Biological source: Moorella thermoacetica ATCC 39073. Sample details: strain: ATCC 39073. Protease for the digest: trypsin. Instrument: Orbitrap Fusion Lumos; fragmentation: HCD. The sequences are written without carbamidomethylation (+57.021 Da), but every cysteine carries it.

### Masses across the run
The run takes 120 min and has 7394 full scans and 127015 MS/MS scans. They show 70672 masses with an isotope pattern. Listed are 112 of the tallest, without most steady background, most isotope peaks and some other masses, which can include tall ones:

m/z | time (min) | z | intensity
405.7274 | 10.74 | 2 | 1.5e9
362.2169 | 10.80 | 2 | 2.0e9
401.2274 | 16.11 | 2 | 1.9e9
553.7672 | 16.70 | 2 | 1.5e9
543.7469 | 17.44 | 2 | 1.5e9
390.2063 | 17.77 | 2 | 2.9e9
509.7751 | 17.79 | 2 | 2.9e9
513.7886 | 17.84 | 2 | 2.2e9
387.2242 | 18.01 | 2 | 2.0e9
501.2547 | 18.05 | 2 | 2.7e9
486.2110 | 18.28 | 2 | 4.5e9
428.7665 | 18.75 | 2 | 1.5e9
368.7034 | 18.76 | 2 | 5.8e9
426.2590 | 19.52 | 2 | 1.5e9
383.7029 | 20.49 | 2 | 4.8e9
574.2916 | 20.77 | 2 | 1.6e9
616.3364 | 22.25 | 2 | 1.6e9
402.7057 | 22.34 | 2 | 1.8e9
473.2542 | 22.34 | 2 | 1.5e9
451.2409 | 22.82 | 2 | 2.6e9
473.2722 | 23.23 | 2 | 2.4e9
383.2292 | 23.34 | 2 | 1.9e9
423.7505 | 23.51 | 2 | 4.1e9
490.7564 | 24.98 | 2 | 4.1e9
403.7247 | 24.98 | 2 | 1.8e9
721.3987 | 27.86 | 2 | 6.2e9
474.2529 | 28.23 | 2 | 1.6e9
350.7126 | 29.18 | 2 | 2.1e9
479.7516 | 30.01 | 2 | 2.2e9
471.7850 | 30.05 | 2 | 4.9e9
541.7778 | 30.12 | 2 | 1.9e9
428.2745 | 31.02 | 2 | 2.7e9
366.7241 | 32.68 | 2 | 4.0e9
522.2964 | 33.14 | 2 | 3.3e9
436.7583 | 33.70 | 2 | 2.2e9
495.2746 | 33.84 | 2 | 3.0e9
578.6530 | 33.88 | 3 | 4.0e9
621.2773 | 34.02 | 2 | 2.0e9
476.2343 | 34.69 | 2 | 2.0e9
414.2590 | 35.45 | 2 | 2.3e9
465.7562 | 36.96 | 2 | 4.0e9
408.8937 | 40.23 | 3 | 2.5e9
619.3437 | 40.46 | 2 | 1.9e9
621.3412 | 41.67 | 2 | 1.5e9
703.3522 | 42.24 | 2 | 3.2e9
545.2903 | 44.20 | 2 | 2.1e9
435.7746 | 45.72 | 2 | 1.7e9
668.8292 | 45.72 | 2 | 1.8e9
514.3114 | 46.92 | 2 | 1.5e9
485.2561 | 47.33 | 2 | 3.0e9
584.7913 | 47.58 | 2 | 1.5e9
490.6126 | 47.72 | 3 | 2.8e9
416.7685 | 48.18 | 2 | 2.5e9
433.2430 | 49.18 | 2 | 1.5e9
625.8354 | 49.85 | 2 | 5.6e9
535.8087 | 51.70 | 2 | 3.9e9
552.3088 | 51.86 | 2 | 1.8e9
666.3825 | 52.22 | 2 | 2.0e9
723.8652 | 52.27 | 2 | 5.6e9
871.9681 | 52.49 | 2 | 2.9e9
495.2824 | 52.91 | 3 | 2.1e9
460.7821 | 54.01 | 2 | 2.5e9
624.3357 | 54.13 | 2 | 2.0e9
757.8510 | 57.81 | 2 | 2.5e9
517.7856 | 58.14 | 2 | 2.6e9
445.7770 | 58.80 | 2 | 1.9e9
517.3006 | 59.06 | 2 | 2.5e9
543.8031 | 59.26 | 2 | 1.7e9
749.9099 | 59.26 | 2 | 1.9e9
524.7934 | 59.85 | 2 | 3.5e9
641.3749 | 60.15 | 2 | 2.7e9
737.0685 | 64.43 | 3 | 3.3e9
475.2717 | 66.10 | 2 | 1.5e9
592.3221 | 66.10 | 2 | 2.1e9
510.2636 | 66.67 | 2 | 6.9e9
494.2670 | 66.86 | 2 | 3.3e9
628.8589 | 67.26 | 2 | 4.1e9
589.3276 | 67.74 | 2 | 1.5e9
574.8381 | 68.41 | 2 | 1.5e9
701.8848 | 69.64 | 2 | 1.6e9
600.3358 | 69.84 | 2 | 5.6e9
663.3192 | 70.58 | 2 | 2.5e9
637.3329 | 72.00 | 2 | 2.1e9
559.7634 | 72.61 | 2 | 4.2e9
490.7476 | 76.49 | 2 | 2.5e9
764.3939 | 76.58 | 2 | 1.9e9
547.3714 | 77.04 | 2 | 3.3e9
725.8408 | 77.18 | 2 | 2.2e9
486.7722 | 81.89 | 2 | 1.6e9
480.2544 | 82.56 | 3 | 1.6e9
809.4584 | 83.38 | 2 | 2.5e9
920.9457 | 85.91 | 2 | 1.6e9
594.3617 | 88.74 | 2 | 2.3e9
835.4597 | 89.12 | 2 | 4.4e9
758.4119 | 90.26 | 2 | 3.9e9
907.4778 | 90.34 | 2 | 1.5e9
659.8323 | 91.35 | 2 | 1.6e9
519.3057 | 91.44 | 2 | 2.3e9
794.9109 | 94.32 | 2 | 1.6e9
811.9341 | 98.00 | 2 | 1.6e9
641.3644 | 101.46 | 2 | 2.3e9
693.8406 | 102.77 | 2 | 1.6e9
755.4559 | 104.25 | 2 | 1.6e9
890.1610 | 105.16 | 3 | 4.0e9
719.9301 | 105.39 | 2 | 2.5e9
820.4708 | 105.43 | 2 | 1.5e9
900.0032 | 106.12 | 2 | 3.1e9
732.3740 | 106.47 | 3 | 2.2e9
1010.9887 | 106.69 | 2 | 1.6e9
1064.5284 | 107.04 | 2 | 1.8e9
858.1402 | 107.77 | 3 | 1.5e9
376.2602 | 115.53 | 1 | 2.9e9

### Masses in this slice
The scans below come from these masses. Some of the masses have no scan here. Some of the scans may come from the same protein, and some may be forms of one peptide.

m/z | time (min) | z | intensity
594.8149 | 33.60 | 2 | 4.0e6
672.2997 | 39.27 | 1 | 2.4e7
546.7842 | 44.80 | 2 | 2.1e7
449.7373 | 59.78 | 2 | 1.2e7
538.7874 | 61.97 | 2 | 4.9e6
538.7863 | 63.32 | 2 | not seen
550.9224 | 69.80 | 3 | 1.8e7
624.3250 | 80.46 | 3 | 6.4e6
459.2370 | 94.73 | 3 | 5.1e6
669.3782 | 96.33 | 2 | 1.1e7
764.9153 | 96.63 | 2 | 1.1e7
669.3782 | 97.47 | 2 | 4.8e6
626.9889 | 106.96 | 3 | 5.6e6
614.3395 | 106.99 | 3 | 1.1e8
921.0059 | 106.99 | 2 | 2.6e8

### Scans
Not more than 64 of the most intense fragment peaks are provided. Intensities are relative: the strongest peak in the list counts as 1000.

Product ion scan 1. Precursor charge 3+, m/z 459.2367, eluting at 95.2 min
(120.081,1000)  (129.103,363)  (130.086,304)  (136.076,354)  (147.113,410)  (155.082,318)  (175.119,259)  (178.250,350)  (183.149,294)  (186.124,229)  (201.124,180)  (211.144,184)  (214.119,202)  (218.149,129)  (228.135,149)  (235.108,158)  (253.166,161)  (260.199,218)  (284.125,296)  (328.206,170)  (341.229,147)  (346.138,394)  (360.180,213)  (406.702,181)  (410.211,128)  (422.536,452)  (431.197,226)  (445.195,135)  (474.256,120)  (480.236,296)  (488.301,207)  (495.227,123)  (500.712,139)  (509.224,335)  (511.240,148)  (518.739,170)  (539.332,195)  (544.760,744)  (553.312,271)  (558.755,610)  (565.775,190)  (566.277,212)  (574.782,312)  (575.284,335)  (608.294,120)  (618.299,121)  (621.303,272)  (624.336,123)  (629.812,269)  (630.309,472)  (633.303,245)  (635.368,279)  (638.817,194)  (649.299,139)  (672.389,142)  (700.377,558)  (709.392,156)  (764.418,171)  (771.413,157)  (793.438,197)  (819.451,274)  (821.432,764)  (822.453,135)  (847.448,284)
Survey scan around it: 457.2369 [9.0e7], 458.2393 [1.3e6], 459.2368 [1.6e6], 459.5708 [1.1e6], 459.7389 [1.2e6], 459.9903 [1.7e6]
Labelled peaks: 120.081 is immonium F; 129.103 is y1-H2O; 130.086 is y1-NH3; 147.113 is y1; 228.135 is b2; 260.199 is y2; 431.197 is y7-H2O^2+; 566.277 is y10-NH3^2+; 629.812 is y11-H2O^2+; 630.309 is y11-NH3^2+; 638.817 is y11^2+
Peptide call: VQLVGFGTFEIK with a calcium ion in place of two protons (+37.947 Da); the site is not settled
Posterior probability: 30%
Competing matches: -
Protein: Bacterial nucleoid protein Hbs (Moth_0085, Q2RMB5), if the peptide is right

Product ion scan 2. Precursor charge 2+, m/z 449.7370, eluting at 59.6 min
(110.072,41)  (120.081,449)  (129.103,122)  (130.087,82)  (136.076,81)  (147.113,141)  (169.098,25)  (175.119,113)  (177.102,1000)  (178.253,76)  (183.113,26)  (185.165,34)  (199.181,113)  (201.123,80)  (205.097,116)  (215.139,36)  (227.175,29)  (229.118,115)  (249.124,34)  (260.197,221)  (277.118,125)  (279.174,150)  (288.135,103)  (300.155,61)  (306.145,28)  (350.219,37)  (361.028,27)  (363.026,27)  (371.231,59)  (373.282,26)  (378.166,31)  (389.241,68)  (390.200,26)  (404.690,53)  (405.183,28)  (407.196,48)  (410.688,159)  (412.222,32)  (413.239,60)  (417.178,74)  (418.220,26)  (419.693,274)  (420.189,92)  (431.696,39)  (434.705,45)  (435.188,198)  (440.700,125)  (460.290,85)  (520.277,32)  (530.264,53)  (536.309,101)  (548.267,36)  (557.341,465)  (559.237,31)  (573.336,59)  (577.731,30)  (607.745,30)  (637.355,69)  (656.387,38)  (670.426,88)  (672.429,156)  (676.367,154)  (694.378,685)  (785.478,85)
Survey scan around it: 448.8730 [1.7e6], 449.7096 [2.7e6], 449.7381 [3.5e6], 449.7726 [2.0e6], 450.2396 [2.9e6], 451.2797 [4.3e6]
Labelled peaks: 120.081 is immonium F; 129.103 is y1-H2O; 130.087 is y1-NH3; 147.113 is y1; 177.102 is a2; 205.097 is b2; 249.124 is internal TF; 260.197 is y2; 277.118 is internal FE; 288.135 is internal FGT-H2O; 306.145 is internal FGT; 371.231 is y3-H2O; 378.166 is internal TFE; 389.241 is y3; 390.200 is internal FEI; 412.222 is y7-H2O^2+; 435.188 is internal GTFE; 536.309 is y4; 637.355 is y5; 676.367 is y6-H2O; 694.378 is y6
Peptide call: GFGTFEIK
Posterior probability: 99%
Competing matches: -
Protein: Bacterial nucleoid protein Hbs (Moth_0085, Q2RMB5)

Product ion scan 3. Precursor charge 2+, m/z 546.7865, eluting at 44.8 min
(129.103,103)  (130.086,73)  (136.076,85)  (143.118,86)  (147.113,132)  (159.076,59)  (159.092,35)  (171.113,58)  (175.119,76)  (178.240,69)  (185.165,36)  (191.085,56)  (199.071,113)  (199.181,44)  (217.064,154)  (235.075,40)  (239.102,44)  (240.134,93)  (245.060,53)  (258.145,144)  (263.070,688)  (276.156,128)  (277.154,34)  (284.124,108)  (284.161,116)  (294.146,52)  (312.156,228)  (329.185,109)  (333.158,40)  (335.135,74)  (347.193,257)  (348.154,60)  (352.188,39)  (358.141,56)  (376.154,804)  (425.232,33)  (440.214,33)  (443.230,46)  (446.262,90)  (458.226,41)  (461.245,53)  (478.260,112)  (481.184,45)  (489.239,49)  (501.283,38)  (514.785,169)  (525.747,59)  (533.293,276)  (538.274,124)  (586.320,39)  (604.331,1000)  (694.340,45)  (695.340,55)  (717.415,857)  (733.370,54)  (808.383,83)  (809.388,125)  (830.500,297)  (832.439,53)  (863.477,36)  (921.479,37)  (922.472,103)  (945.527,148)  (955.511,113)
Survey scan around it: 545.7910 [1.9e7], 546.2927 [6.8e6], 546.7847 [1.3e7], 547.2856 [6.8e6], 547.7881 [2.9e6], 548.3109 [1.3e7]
Labelled peaks: 129.103 is y1-H2O; 130.086 is y1-NH3; 143.118 is internal VA-CO; 147.113 is y1; 159.076 is internal AS; 171.113 is internal VA; 199.071 is b2-CH4SO; 235.075 is a2; 245.060 is b2-H2O; 258.145 is y2-H2O; 263.070 is b2; 276.156 is y2; 312.156 is b3-CH4SO; 329.185 is y3-H2O; 347.193 is y3; 358.141 is b3-H2O; 376.154 is b3; 446.262 is y4; 461.245 is a4; 489.239 is b4; 514.785 is precursor-CH4SO^2+; 533.293 is y5; 538.274 is precursor-NH3^2+; 586.320 is y6-H2O; 604.331 is y6; 717.415 is y7; 830.500 is y8; 945.527 is y9
Peptide call: M(ox)DLIASVAEK
Posterior probability: 99%
Competing matches: -
Protein: Bacterial nucleoid protein Hbs (Moth_0085, Q2RMB5)

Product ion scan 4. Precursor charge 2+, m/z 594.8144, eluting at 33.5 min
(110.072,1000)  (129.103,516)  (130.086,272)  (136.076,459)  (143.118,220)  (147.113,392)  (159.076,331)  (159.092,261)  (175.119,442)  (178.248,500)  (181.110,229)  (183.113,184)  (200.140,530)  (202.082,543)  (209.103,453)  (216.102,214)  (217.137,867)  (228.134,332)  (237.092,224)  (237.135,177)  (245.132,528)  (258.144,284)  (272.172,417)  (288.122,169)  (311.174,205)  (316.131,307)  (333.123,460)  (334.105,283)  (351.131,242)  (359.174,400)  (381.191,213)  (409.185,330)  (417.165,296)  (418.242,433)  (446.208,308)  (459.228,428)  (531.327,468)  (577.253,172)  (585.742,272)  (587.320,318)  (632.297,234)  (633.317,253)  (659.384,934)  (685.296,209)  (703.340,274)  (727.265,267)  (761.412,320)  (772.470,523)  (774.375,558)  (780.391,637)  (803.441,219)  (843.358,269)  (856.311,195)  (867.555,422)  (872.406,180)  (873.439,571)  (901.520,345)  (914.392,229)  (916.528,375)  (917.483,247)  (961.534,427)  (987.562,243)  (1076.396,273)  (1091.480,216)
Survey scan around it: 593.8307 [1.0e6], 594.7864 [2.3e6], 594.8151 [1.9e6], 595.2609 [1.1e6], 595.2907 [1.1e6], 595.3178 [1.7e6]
Labelled peaks: 159.076 is b2; 175.119 is y1; 288.122 is b3; 417.165 is b4; 418.242 is y4; 531.327 is y5; 659.384 is y6; 772.470 is y7; 901.520 is y8
Peptide call: TGEEIQIAATR
Posterior probability: 99%
Competing matches: -
Protein: Bacterial nucleoid protein Hbs (Moth_0085, Q2RMB5)

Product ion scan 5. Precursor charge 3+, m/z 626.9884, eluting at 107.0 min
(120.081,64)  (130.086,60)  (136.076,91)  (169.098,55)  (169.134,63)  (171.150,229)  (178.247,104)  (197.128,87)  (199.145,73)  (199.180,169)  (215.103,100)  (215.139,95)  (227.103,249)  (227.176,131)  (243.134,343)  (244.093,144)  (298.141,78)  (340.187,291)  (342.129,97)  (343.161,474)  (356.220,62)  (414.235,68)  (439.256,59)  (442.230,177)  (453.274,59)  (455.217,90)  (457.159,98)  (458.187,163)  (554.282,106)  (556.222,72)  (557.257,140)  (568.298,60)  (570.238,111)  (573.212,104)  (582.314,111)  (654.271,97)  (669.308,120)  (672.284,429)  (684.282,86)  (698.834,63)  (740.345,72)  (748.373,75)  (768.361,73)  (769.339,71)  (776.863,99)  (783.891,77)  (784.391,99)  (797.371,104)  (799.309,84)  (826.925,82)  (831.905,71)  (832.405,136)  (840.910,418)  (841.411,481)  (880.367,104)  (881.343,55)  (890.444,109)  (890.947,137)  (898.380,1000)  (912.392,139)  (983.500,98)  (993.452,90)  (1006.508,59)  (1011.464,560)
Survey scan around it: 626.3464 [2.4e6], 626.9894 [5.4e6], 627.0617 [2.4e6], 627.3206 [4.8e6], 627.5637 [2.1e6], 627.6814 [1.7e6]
Labelled peaks: nothing assigned
Peptide call: no peptide assigned

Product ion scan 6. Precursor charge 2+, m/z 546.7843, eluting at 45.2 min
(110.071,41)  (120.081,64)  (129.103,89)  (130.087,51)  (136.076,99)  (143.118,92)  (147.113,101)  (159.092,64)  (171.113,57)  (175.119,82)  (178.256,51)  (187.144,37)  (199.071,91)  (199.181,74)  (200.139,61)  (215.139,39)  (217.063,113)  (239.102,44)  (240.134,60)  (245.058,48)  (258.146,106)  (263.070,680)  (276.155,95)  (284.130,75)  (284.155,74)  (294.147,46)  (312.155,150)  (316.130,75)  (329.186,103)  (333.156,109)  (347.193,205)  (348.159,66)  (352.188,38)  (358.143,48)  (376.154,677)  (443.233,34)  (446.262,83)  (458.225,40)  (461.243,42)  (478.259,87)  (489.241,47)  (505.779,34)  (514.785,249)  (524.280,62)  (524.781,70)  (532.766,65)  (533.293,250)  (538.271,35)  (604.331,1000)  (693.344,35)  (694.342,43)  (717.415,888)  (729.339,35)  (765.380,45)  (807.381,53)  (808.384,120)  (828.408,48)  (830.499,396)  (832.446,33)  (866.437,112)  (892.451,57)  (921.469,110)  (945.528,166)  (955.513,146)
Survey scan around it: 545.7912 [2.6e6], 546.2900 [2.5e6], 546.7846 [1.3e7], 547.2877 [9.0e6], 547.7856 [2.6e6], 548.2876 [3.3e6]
Same precursor as scan 3 and at about the same time. Recurring here: scan 3's y2, y3, y4, y5, y6, y7, y8 and y9.
Labelled peaks: 129.103 is y1-H2O; 130.087 is y1-NH3; 143.118 is internal VA-CO; 147.113 is y1; 171.113 is internal VA; 199.071 is b2-CH4SO; 245.058 is b2-H2O; 258.146 is y2-H2O; 263.070 is b2; 276.155 is y2; 312.155 is b3-CH4SO; 347.193 is y3; 348.159 is a3; 358.143 is b3-H2O; 376.154 is b3; 446.262 is y4; 461.243 is a4; 489.241 is b4; 514.785 is precursor-CH4SO^2+; 533.293 is y5; 538.271 is precursor-NH3^2+; 604.331 is y6; 717.415 is y7; 830.499 is y8; 945.528 is y9
Peptide call: M(ox)DLIASVAEK
Posterior probability: 99%
Competing matches: -
Protein: Bacterial nucleoid protein Hbs (Moth_0085, Q2RMB5)

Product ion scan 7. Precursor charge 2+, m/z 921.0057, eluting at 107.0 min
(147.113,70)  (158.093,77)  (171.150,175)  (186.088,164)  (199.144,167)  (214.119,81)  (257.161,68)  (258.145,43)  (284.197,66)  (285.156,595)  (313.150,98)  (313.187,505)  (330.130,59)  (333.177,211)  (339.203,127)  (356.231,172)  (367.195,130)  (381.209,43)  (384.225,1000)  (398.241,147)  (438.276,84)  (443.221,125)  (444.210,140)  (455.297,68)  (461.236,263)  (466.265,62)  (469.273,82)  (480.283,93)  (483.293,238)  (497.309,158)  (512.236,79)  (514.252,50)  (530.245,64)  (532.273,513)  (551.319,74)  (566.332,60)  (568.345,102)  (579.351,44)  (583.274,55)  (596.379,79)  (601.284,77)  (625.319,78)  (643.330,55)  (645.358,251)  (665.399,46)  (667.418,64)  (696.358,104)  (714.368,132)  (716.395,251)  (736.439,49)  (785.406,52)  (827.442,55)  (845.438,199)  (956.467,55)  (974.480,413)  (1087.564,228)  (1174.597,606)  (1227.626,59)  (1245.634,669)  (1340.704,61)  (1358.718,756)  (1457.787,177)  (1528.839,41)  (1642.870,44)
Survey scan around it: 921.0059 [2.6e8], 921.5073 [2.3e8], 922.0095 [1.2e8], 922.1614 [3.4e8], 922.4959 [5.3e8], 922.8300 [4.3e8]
Labelled peaks: 147.113 is y1; 158.093 is internal NA-CO; 171.150 is a2; 186.088 is internal NA; 199.144 is b2; 214.119 is internal VN; 258.145 is y2-H2O; 284.197 is internal AVL; 285.156 is internal VNA; 313.187 is b3; 330.130 is internal EEA; 333.177 is y3; 356.231 is a4; 367.195 is b4-NH3; 384.225 is b4; 398.241 is internal NAVL; 443.221 is y4-H2O; 444.210 is y4-NH3; 455.297 is a5; 461.236 is y4; 466.265 is b5-NH3; 483.293 is b5; 532.273 is y5; 579.351 is b6-NH3; 596.379 is b6; 645.358 is y6; 667.418 is b7; 716.395 is y7; 736.439 is b8-H2O; 845.438 is y8; 956.467 is y9-H2O; 974.480 is y9; 1087.564 is y10; 1174.597 is y11; 1227.626 is y12-H2O; 1245.634 is y12; 1340.704 is y13-H2O; 1358.718 is y13; 1457.787 is y14; 1642.870 is y16
Peptide call: VVNAVLASIEEALAQGEK
Posterior probability: 99%
Competing matches: -
Protein: Bacterial nucleoid protein Hbs (Moth_0085, Q2RMB5)

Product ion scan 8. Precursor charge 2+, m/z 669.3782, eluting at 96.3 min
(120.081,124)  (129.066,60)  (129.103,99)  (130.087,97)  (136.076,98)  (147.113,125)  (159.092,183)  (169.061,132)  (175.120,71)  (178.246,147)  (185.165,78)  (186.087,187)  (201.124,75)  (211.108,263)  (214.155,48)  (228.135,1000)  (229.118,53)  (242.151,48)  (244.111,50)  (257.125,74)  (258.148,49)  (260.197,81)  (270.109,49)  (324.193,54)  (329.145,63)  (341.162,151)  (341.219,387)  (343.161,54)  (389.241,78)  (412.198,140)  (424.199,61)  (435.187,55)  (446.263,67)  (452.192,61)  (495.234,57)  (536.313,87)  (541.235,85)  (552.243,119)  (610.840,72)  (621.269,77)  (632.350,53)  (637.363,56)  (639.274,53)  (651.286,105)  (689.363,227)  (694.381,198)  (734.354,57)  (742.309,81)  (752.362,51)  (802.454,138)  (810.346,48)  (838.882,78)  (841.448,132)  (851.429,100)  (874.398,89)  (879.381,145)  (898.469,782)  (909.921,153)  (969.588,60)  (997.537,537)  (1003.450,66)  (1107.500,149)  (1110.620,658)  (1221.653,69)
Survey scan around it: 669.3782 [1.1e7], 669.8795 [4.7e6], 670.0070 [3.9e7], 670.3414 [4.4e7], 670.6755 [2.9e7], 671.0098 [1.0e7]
Against scan 2, the neutral mass is about 439.28 Da heavier. Shared peaks include that scan's y1, y2, y3, y4, y5 and y6.
Labelled peaks: 120.081 is immonium F; 129.103 is y1-H2O; 130.087 is y1-NH3; 147.113 is y1; 211.108 is b2-NH3; 214.155 is internal QL-CO; 228.135 is b2; 242.151 is internal QL; 260.197 is y2; 324.193 is b3-NH3; 341.219 is b3; 389.241 is y3; 435.187 is internal GTFE; 536.313 is y4; 610.840 is y11-H2O^2+; 637.363 is y5; 694.381 is y6; 802.454 is b8; 841.448 is y7; 898.469 is y8; 997.537 is y9; 1110.620 is y10; 1221.653 is y11-NH3
Peptide call: VQLVGFGTFEIK
Posterior probability: 99%
Competing matches: -
Protein: Bacterial nucleoid protein Hbs (Moth_0085, Q2RMB5)
Probable co-eluting peptide: DLGHEPTELDVIGWGIEK [z=3] - 229.118 is b2; 446.263 is y4; 552.243 is b5; 689.363 is y6; 1107.500 is b10

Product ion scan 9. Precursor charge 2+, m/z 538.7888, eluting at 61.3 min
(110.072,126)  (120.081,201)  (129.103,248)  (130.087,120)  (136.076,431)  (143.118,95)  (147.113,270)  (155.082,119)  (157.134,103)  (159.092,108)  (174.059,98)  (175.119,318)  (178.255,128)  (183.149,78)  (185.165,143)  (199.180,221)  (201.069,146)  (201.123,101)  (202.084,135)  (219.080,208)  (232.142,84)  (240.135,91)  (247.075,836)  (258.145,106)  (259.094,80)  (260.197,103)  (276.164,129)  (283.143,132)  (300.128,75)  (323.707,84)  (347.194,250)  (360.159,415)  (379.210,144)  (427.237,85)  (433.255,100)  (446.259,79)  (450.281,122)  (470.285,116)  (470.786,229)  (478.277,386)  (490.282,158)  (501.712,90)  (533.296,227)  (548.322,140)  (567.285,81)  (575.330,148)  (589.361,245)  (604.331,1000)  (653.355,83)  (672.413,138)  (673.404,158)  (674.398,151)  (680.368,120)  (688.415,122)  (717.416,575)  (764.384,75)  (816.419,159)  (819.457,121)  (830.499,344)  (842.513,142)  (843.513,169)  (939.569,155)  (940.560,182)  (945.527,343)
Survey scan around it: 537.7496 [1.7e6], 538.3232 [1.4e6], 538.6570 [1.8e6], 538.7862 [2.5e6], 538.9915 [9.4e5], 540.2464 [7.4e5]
Compared with scan 6, the neutral mass is about 15.99 Da lighter. Recurring here: scan 6's y1, y3, y4, y5, y6, y7, y8 and y9. Moved by the same mass: scan 6's b2 to 247.075, b3 to 360.159.
Labelled peaks: 129.103 is y1-H2O; 130.087 is y1-NH3; 147.113 is y1; 219.080 is a2; 247.075 is b2; 258.145 is y2-H2O; 347.194 is y3; 360.159 is b3; 446.259 is y4; 533.296 is y5; 604.331 is y6; 717.416 is y7; 830.499 is y8; 945.527 is y9
Peptide call: MDLIASVAEK
Posterior probability: 99%
Competing matches: -
Protein: Bacterial nucleoid protein Hbs (Moth_0085, Q2RMB5)
Probable co-eluting peptide: LGAHVPVPGINNAILK [z=3] - 260.197 is y2; 379.210 is b4; 478.277 is b5; 575.330 is b6; 674.398 is b7; 842.513 is y8; 939.569 is y9

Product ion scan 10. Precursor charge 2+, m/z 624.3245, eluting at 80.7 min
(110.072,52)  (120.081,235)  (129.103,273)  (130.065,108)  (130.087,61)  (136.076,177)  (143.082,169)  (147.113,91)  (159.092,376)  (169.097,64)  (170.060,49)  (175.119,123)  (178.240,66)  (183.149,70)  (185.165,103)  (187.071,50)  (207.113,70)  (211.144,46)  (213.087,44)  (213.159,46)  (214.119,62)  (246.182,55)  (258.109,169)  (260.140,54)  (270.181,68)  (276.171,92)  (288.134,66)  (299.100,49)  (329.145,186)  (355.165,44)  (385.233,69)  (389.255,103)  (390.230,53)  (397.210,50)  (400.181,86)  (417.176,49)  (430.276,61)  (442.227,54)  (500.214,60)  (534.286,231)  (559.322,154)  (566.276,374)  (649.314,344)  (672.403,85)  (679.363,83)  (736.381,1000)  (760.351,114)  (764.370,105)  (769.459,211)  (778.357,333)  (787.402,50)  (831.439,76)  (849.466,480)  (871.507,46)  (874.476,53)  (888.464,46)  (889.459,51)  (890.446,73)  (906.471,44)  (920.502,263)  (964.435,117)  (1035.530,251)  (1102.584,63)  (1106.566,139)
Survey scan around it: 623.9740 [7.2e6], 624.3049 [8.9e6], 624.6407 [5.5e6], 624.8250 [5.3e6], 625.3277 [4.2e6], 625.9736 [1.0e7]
Labelled peaks: nothing assigned
Peptide call: no peptide assigned
Several fragments fit a peptide of similar m/z: FKLPNGFTWEDGSGSVK [z=3] - 147.113 is y1; 246.182 is y2; 276.171 is b2; 389.255 is b3; 534.286 is y6; 649.314 is y7; 778.357 is y8; 964.435 is y9

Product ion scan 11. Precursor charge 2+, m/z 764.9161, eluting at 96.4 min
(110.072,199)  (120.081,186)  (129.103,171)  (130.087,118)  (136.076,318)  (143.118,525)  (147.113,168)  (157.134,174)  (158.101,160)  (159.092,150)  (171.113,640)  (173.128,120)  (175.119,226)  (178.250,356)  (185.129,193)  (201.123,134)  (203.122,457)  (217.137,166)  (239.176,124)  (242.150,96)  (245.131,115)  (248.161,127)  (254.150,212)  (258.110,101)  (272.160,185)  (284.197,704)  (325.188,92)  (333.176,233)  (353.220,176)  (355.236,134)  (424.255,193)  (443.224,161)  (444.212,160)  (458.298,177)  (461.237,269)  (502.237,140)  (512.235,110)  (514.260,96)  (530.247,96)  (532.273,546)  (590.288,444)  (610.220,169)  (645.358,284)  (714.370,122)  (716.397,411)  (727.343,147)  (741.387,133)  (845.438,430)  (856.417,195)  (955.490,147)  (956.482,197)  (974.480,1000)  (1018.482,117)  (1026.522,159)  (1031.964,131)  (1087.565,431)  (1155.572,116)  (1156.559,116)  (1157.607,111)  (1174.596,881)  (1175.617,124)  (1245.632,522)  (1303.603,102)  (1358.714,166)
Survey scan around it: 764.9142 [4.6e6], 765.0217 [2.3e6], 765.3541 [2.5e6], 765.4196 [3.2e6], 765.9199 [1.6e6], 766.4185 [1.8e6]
Relative to scan 7, the neutral mass is about 312.18 Da lighter. The peaks in common include that scan's y6, y7, y8, y9, y10, y11, y12 and y13. Shifted by that mass: that scan's b5 to 171.113 (b2 here), b6 to 284.197 (b3 here), b7 to 355.236 (b4 here).
Labelled peaks: 129.103 is y1-H2O; 130.087 is y1-NH3; 143.118 is a2; 147.113 is y1; 157.134 is internal LA-CO; 171.113 is b2; 173.128 is internal SI-CO; 185.129 is internal LA; 201.123 is internal SI; 254.150 is internal LAS-H2O; 272.160 is internal LAS; 284.197 is b3; 333.176 is y3; 355.236 is b4; 424.255 is b5-H2O; 443.224 is y4-H2O; 444.212 is y4-NH3; 461.237 is y4; 514.260 is y5-H2O; 532.273 is y5; 645.358 is y6; 716.397 is y7; 845.438 is y8; 974.480 is y9; 1087.565 is y10; 1174.596 is y11; 1245.632 is y12; 1358.714 is y13
Peptide call: AVLASIEEALAQGEK
Posterior probability: 99%
Competing matches: -
Protein: Bacterial nucleoid protein Hbs (Moth_0085, Q2RMB5)

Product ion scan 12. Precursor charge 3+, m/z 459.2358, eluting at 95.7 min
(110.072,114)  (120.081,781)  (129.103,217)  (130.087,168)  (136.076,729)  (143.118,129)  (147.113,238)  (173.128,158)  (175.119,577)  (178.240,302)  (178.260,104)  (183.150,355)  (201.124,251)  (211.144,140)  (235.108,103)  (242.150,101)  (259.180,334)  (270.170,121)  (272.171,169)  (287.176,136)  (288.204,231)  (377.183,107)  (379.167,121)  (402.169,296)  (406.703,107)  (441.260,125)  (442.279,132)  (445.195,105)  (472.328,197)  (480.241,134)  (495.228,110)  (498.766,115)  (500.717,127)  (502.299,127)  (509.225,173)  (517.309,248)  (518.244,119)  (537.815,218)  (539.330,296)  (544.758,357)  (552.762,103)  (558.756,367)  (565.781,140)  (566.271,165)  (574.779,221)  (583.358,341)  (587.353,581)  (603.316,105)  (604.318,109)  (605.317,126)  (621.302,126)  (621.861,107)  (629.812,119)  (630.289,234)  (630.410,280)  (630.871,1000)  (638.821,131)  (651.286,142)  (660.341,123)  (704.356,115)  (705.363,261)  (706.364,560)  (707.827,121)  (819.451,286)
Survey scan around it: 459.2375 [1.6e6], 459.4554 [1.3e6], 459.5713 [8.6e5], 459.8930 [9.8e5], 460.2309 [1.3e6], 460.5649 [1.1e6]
Labelled peaks: 120.081 is immonium F; 129.103 is y1-H2O; 130.087 is y1-NH3; 147.113 is y1; 518.244 is y9^2+; 565.781 is y10-H2O^2+; 566.271 is y10-NH3^2+; 574.779 is y10^2+; 629.812 is y11-H2O^2+; 638.821 is y11^2+
Peptide call: VQLVGFGTFEIK + a calcium ion in place of two protons (+37.947 Da) (site open)
Posterior probability: 25%
Competing matches: DCPRCGTRLLK [20%]
Protein: Bacterial nucleoid protein Hbs (Moth_0085, Q2RMB5), if the peptide is right

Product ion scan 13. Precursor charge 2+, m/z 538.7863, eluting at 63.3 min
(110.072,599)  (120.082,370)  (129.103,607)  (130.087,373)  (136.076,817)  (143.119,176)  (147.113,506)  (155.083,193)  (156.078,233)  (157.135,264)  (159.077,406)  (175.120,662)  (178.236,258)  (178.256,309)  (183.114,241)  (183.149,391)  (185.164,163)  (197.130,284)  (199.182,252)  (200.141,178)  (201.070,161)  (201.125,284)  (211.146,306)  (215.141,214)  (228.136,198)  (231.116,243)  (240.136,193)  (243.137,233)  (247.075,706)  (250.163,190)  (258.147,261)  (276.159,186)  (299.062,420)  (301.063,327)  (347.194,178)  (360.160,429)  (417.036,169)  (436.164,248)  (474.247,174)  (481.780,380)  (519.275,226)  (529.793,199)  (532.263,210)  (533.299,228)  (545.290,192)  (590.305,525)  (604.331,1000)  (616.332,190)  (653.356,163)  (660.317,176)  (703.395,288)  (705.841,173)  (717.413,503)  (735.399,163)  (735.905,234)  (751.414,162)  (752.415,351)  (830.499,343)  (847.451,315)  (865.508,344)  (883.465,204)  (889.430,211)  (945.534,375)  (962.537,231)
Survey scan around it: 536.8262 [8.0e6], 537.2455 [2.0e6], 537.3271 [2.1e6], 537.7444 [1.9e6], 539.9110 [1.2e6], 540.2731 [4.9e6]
Same precursor as scan 9, but 2 min later. Shared peaks include scan 9's b3, y1, y3, y5, y6, y7, y8 and y9.
Labelled peaks: 129.103 is y1-H2O; 130.087 is y1-NH3; 147.113 is y1; 247.075 is b2; 258.147 is y2-H2O; 276.159 is y2; 347.194 is y3; 360.160 is b3; 533.299 is y5; 604.331 is y6; 717.413 is y7; 830.499 is y8; 945.534 is y9
Peptide call: MDLIASVAEK
Posterior probability: 99%
Competing matches: -
Protein: Bacterial nucleoid protein Hbs (Moth_0085, Q2RMB5)

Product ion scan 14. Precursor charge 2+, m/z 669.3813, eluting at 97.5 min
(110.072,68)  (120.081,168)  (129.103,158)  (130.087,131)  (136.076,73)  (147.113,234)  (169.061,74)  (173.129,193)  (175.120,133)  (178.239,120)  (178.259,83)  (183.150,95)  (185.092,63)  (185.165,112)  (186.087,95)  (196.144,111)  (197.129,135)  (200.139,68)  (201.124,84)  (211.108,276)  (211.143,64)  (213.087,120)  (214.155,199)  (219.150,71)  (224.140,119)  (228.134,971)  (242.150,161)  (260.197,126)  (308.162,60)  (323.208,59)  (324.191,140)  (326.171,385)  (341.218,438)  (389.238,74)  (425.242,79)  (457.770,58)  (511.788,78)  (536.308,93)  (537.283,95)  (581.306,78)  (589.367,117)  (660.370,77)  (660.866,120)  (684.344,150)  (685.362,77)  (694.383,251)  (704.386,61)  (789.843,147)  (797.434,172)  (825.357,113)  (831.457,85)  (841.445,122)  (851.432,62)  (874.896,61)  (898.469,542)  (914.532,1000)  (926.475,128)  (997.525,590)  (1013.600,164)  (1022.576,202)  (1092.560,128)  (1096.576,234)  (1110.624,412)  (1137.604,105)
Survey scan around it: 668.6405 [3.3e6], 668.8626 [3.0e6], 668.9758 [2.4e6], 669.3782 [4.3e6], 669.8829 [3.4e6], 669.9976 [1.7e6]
Same precursor as scan 8. Recurring here: that scan's y1, y2, y3, y4, y6, y7, y8 and y10.
Labelled peaks: 120.081 is immonium F; 129.103 is y1-H2O; 130.087 is y1-NH3; 147.113 is y1; 200.139 is a2; 211.108 is b2-NH3; 214.155 is internal QL-CO; 228.134 is b2; 242.150 is internal QL; 260.197 is y2; 323.208 is b3-H2O; 324.191 is b3-NH3; 341.218 is b3; 389.238 is y3; 536.308 is y4; 660.370 is precursor-H2O^2+; 660.866 is precursor-NH3^2+; 694.383 is y6; 841.445 is y7; 898.469 is y8; 1110.624 is y10
Peptide call: VQLVGFGTFEIK
Posterior probability: 90%
Competing matches: -
Protein: Bacterial nucleoid protein Hbs (Moth_0085, Q2RMB5)

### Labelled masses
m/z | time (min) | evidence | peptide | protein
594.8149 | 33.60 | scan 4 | TGEEIQIAATR | Bacterial nucleoid protein Hbs (Q2RMB5)
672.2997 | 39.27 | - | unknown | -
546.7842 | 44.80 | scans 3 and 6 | M(ox)DLIASVAEK | Bacterial nucleoid protein Hbs (Q2RMB5)
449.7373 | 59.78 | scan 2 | GFGTFEIK | Bacterial nucleoid protein Hbs (Q2RMB5)
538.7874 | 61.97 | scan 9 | MDLIASVAEK | Bacterial nucleoid protein Hbs (Q2RMB5)
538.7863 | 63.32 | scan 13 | MDLIASVAEK | Bacterial nucleoid protein Hbs (Q2RMB5)
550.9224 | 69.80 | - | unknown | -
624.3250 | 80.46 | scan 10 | unknown | -
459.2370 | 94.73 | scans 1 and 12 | VQLVGFGTFEIK and a calcium ion in place of two protons (+37.947 Da), position not fixed by the fragments (only a guess) | Bacterial nucleoid protein Hbs (Q2RMB5), if the peptide is right
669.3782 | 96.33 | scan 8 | VQLVGFGTFEIK | Bacterial nucleoid protein Hbs (Q2RMB5)
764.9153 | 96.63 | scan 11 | AVLASIEEALAQGEK | Bacterial nucleoid protein Hbs (Q2RMB5)
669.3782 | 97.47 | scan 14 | VQLVGFGTFEIK | Bacterial nucleoid protein Hbs (Q2RMB5)
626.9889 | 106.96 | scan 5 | unknown | -
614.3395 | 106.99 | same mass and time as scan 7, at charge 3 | VVNAVLASIEEALAQGEK | Bacterial nucleoid protein Hbs (Q2RMB5)
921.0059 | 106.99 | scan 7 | VVNAVLASIEEALAQGEK | Bacterial nucleoid protein Hbs (Q2RMB5)

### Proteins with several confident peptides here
- Scans 2, 3, 4, 6, 7, 8, 9, 11, 13 and 14: 6 peptides of Bacterial nucleoid protein Hbs (Moth_0085, Q2RMB5). These scans cover residues 4-13, 24-53 and 65-75 of its 91 residues. Scans 1 and 12 may belong here too.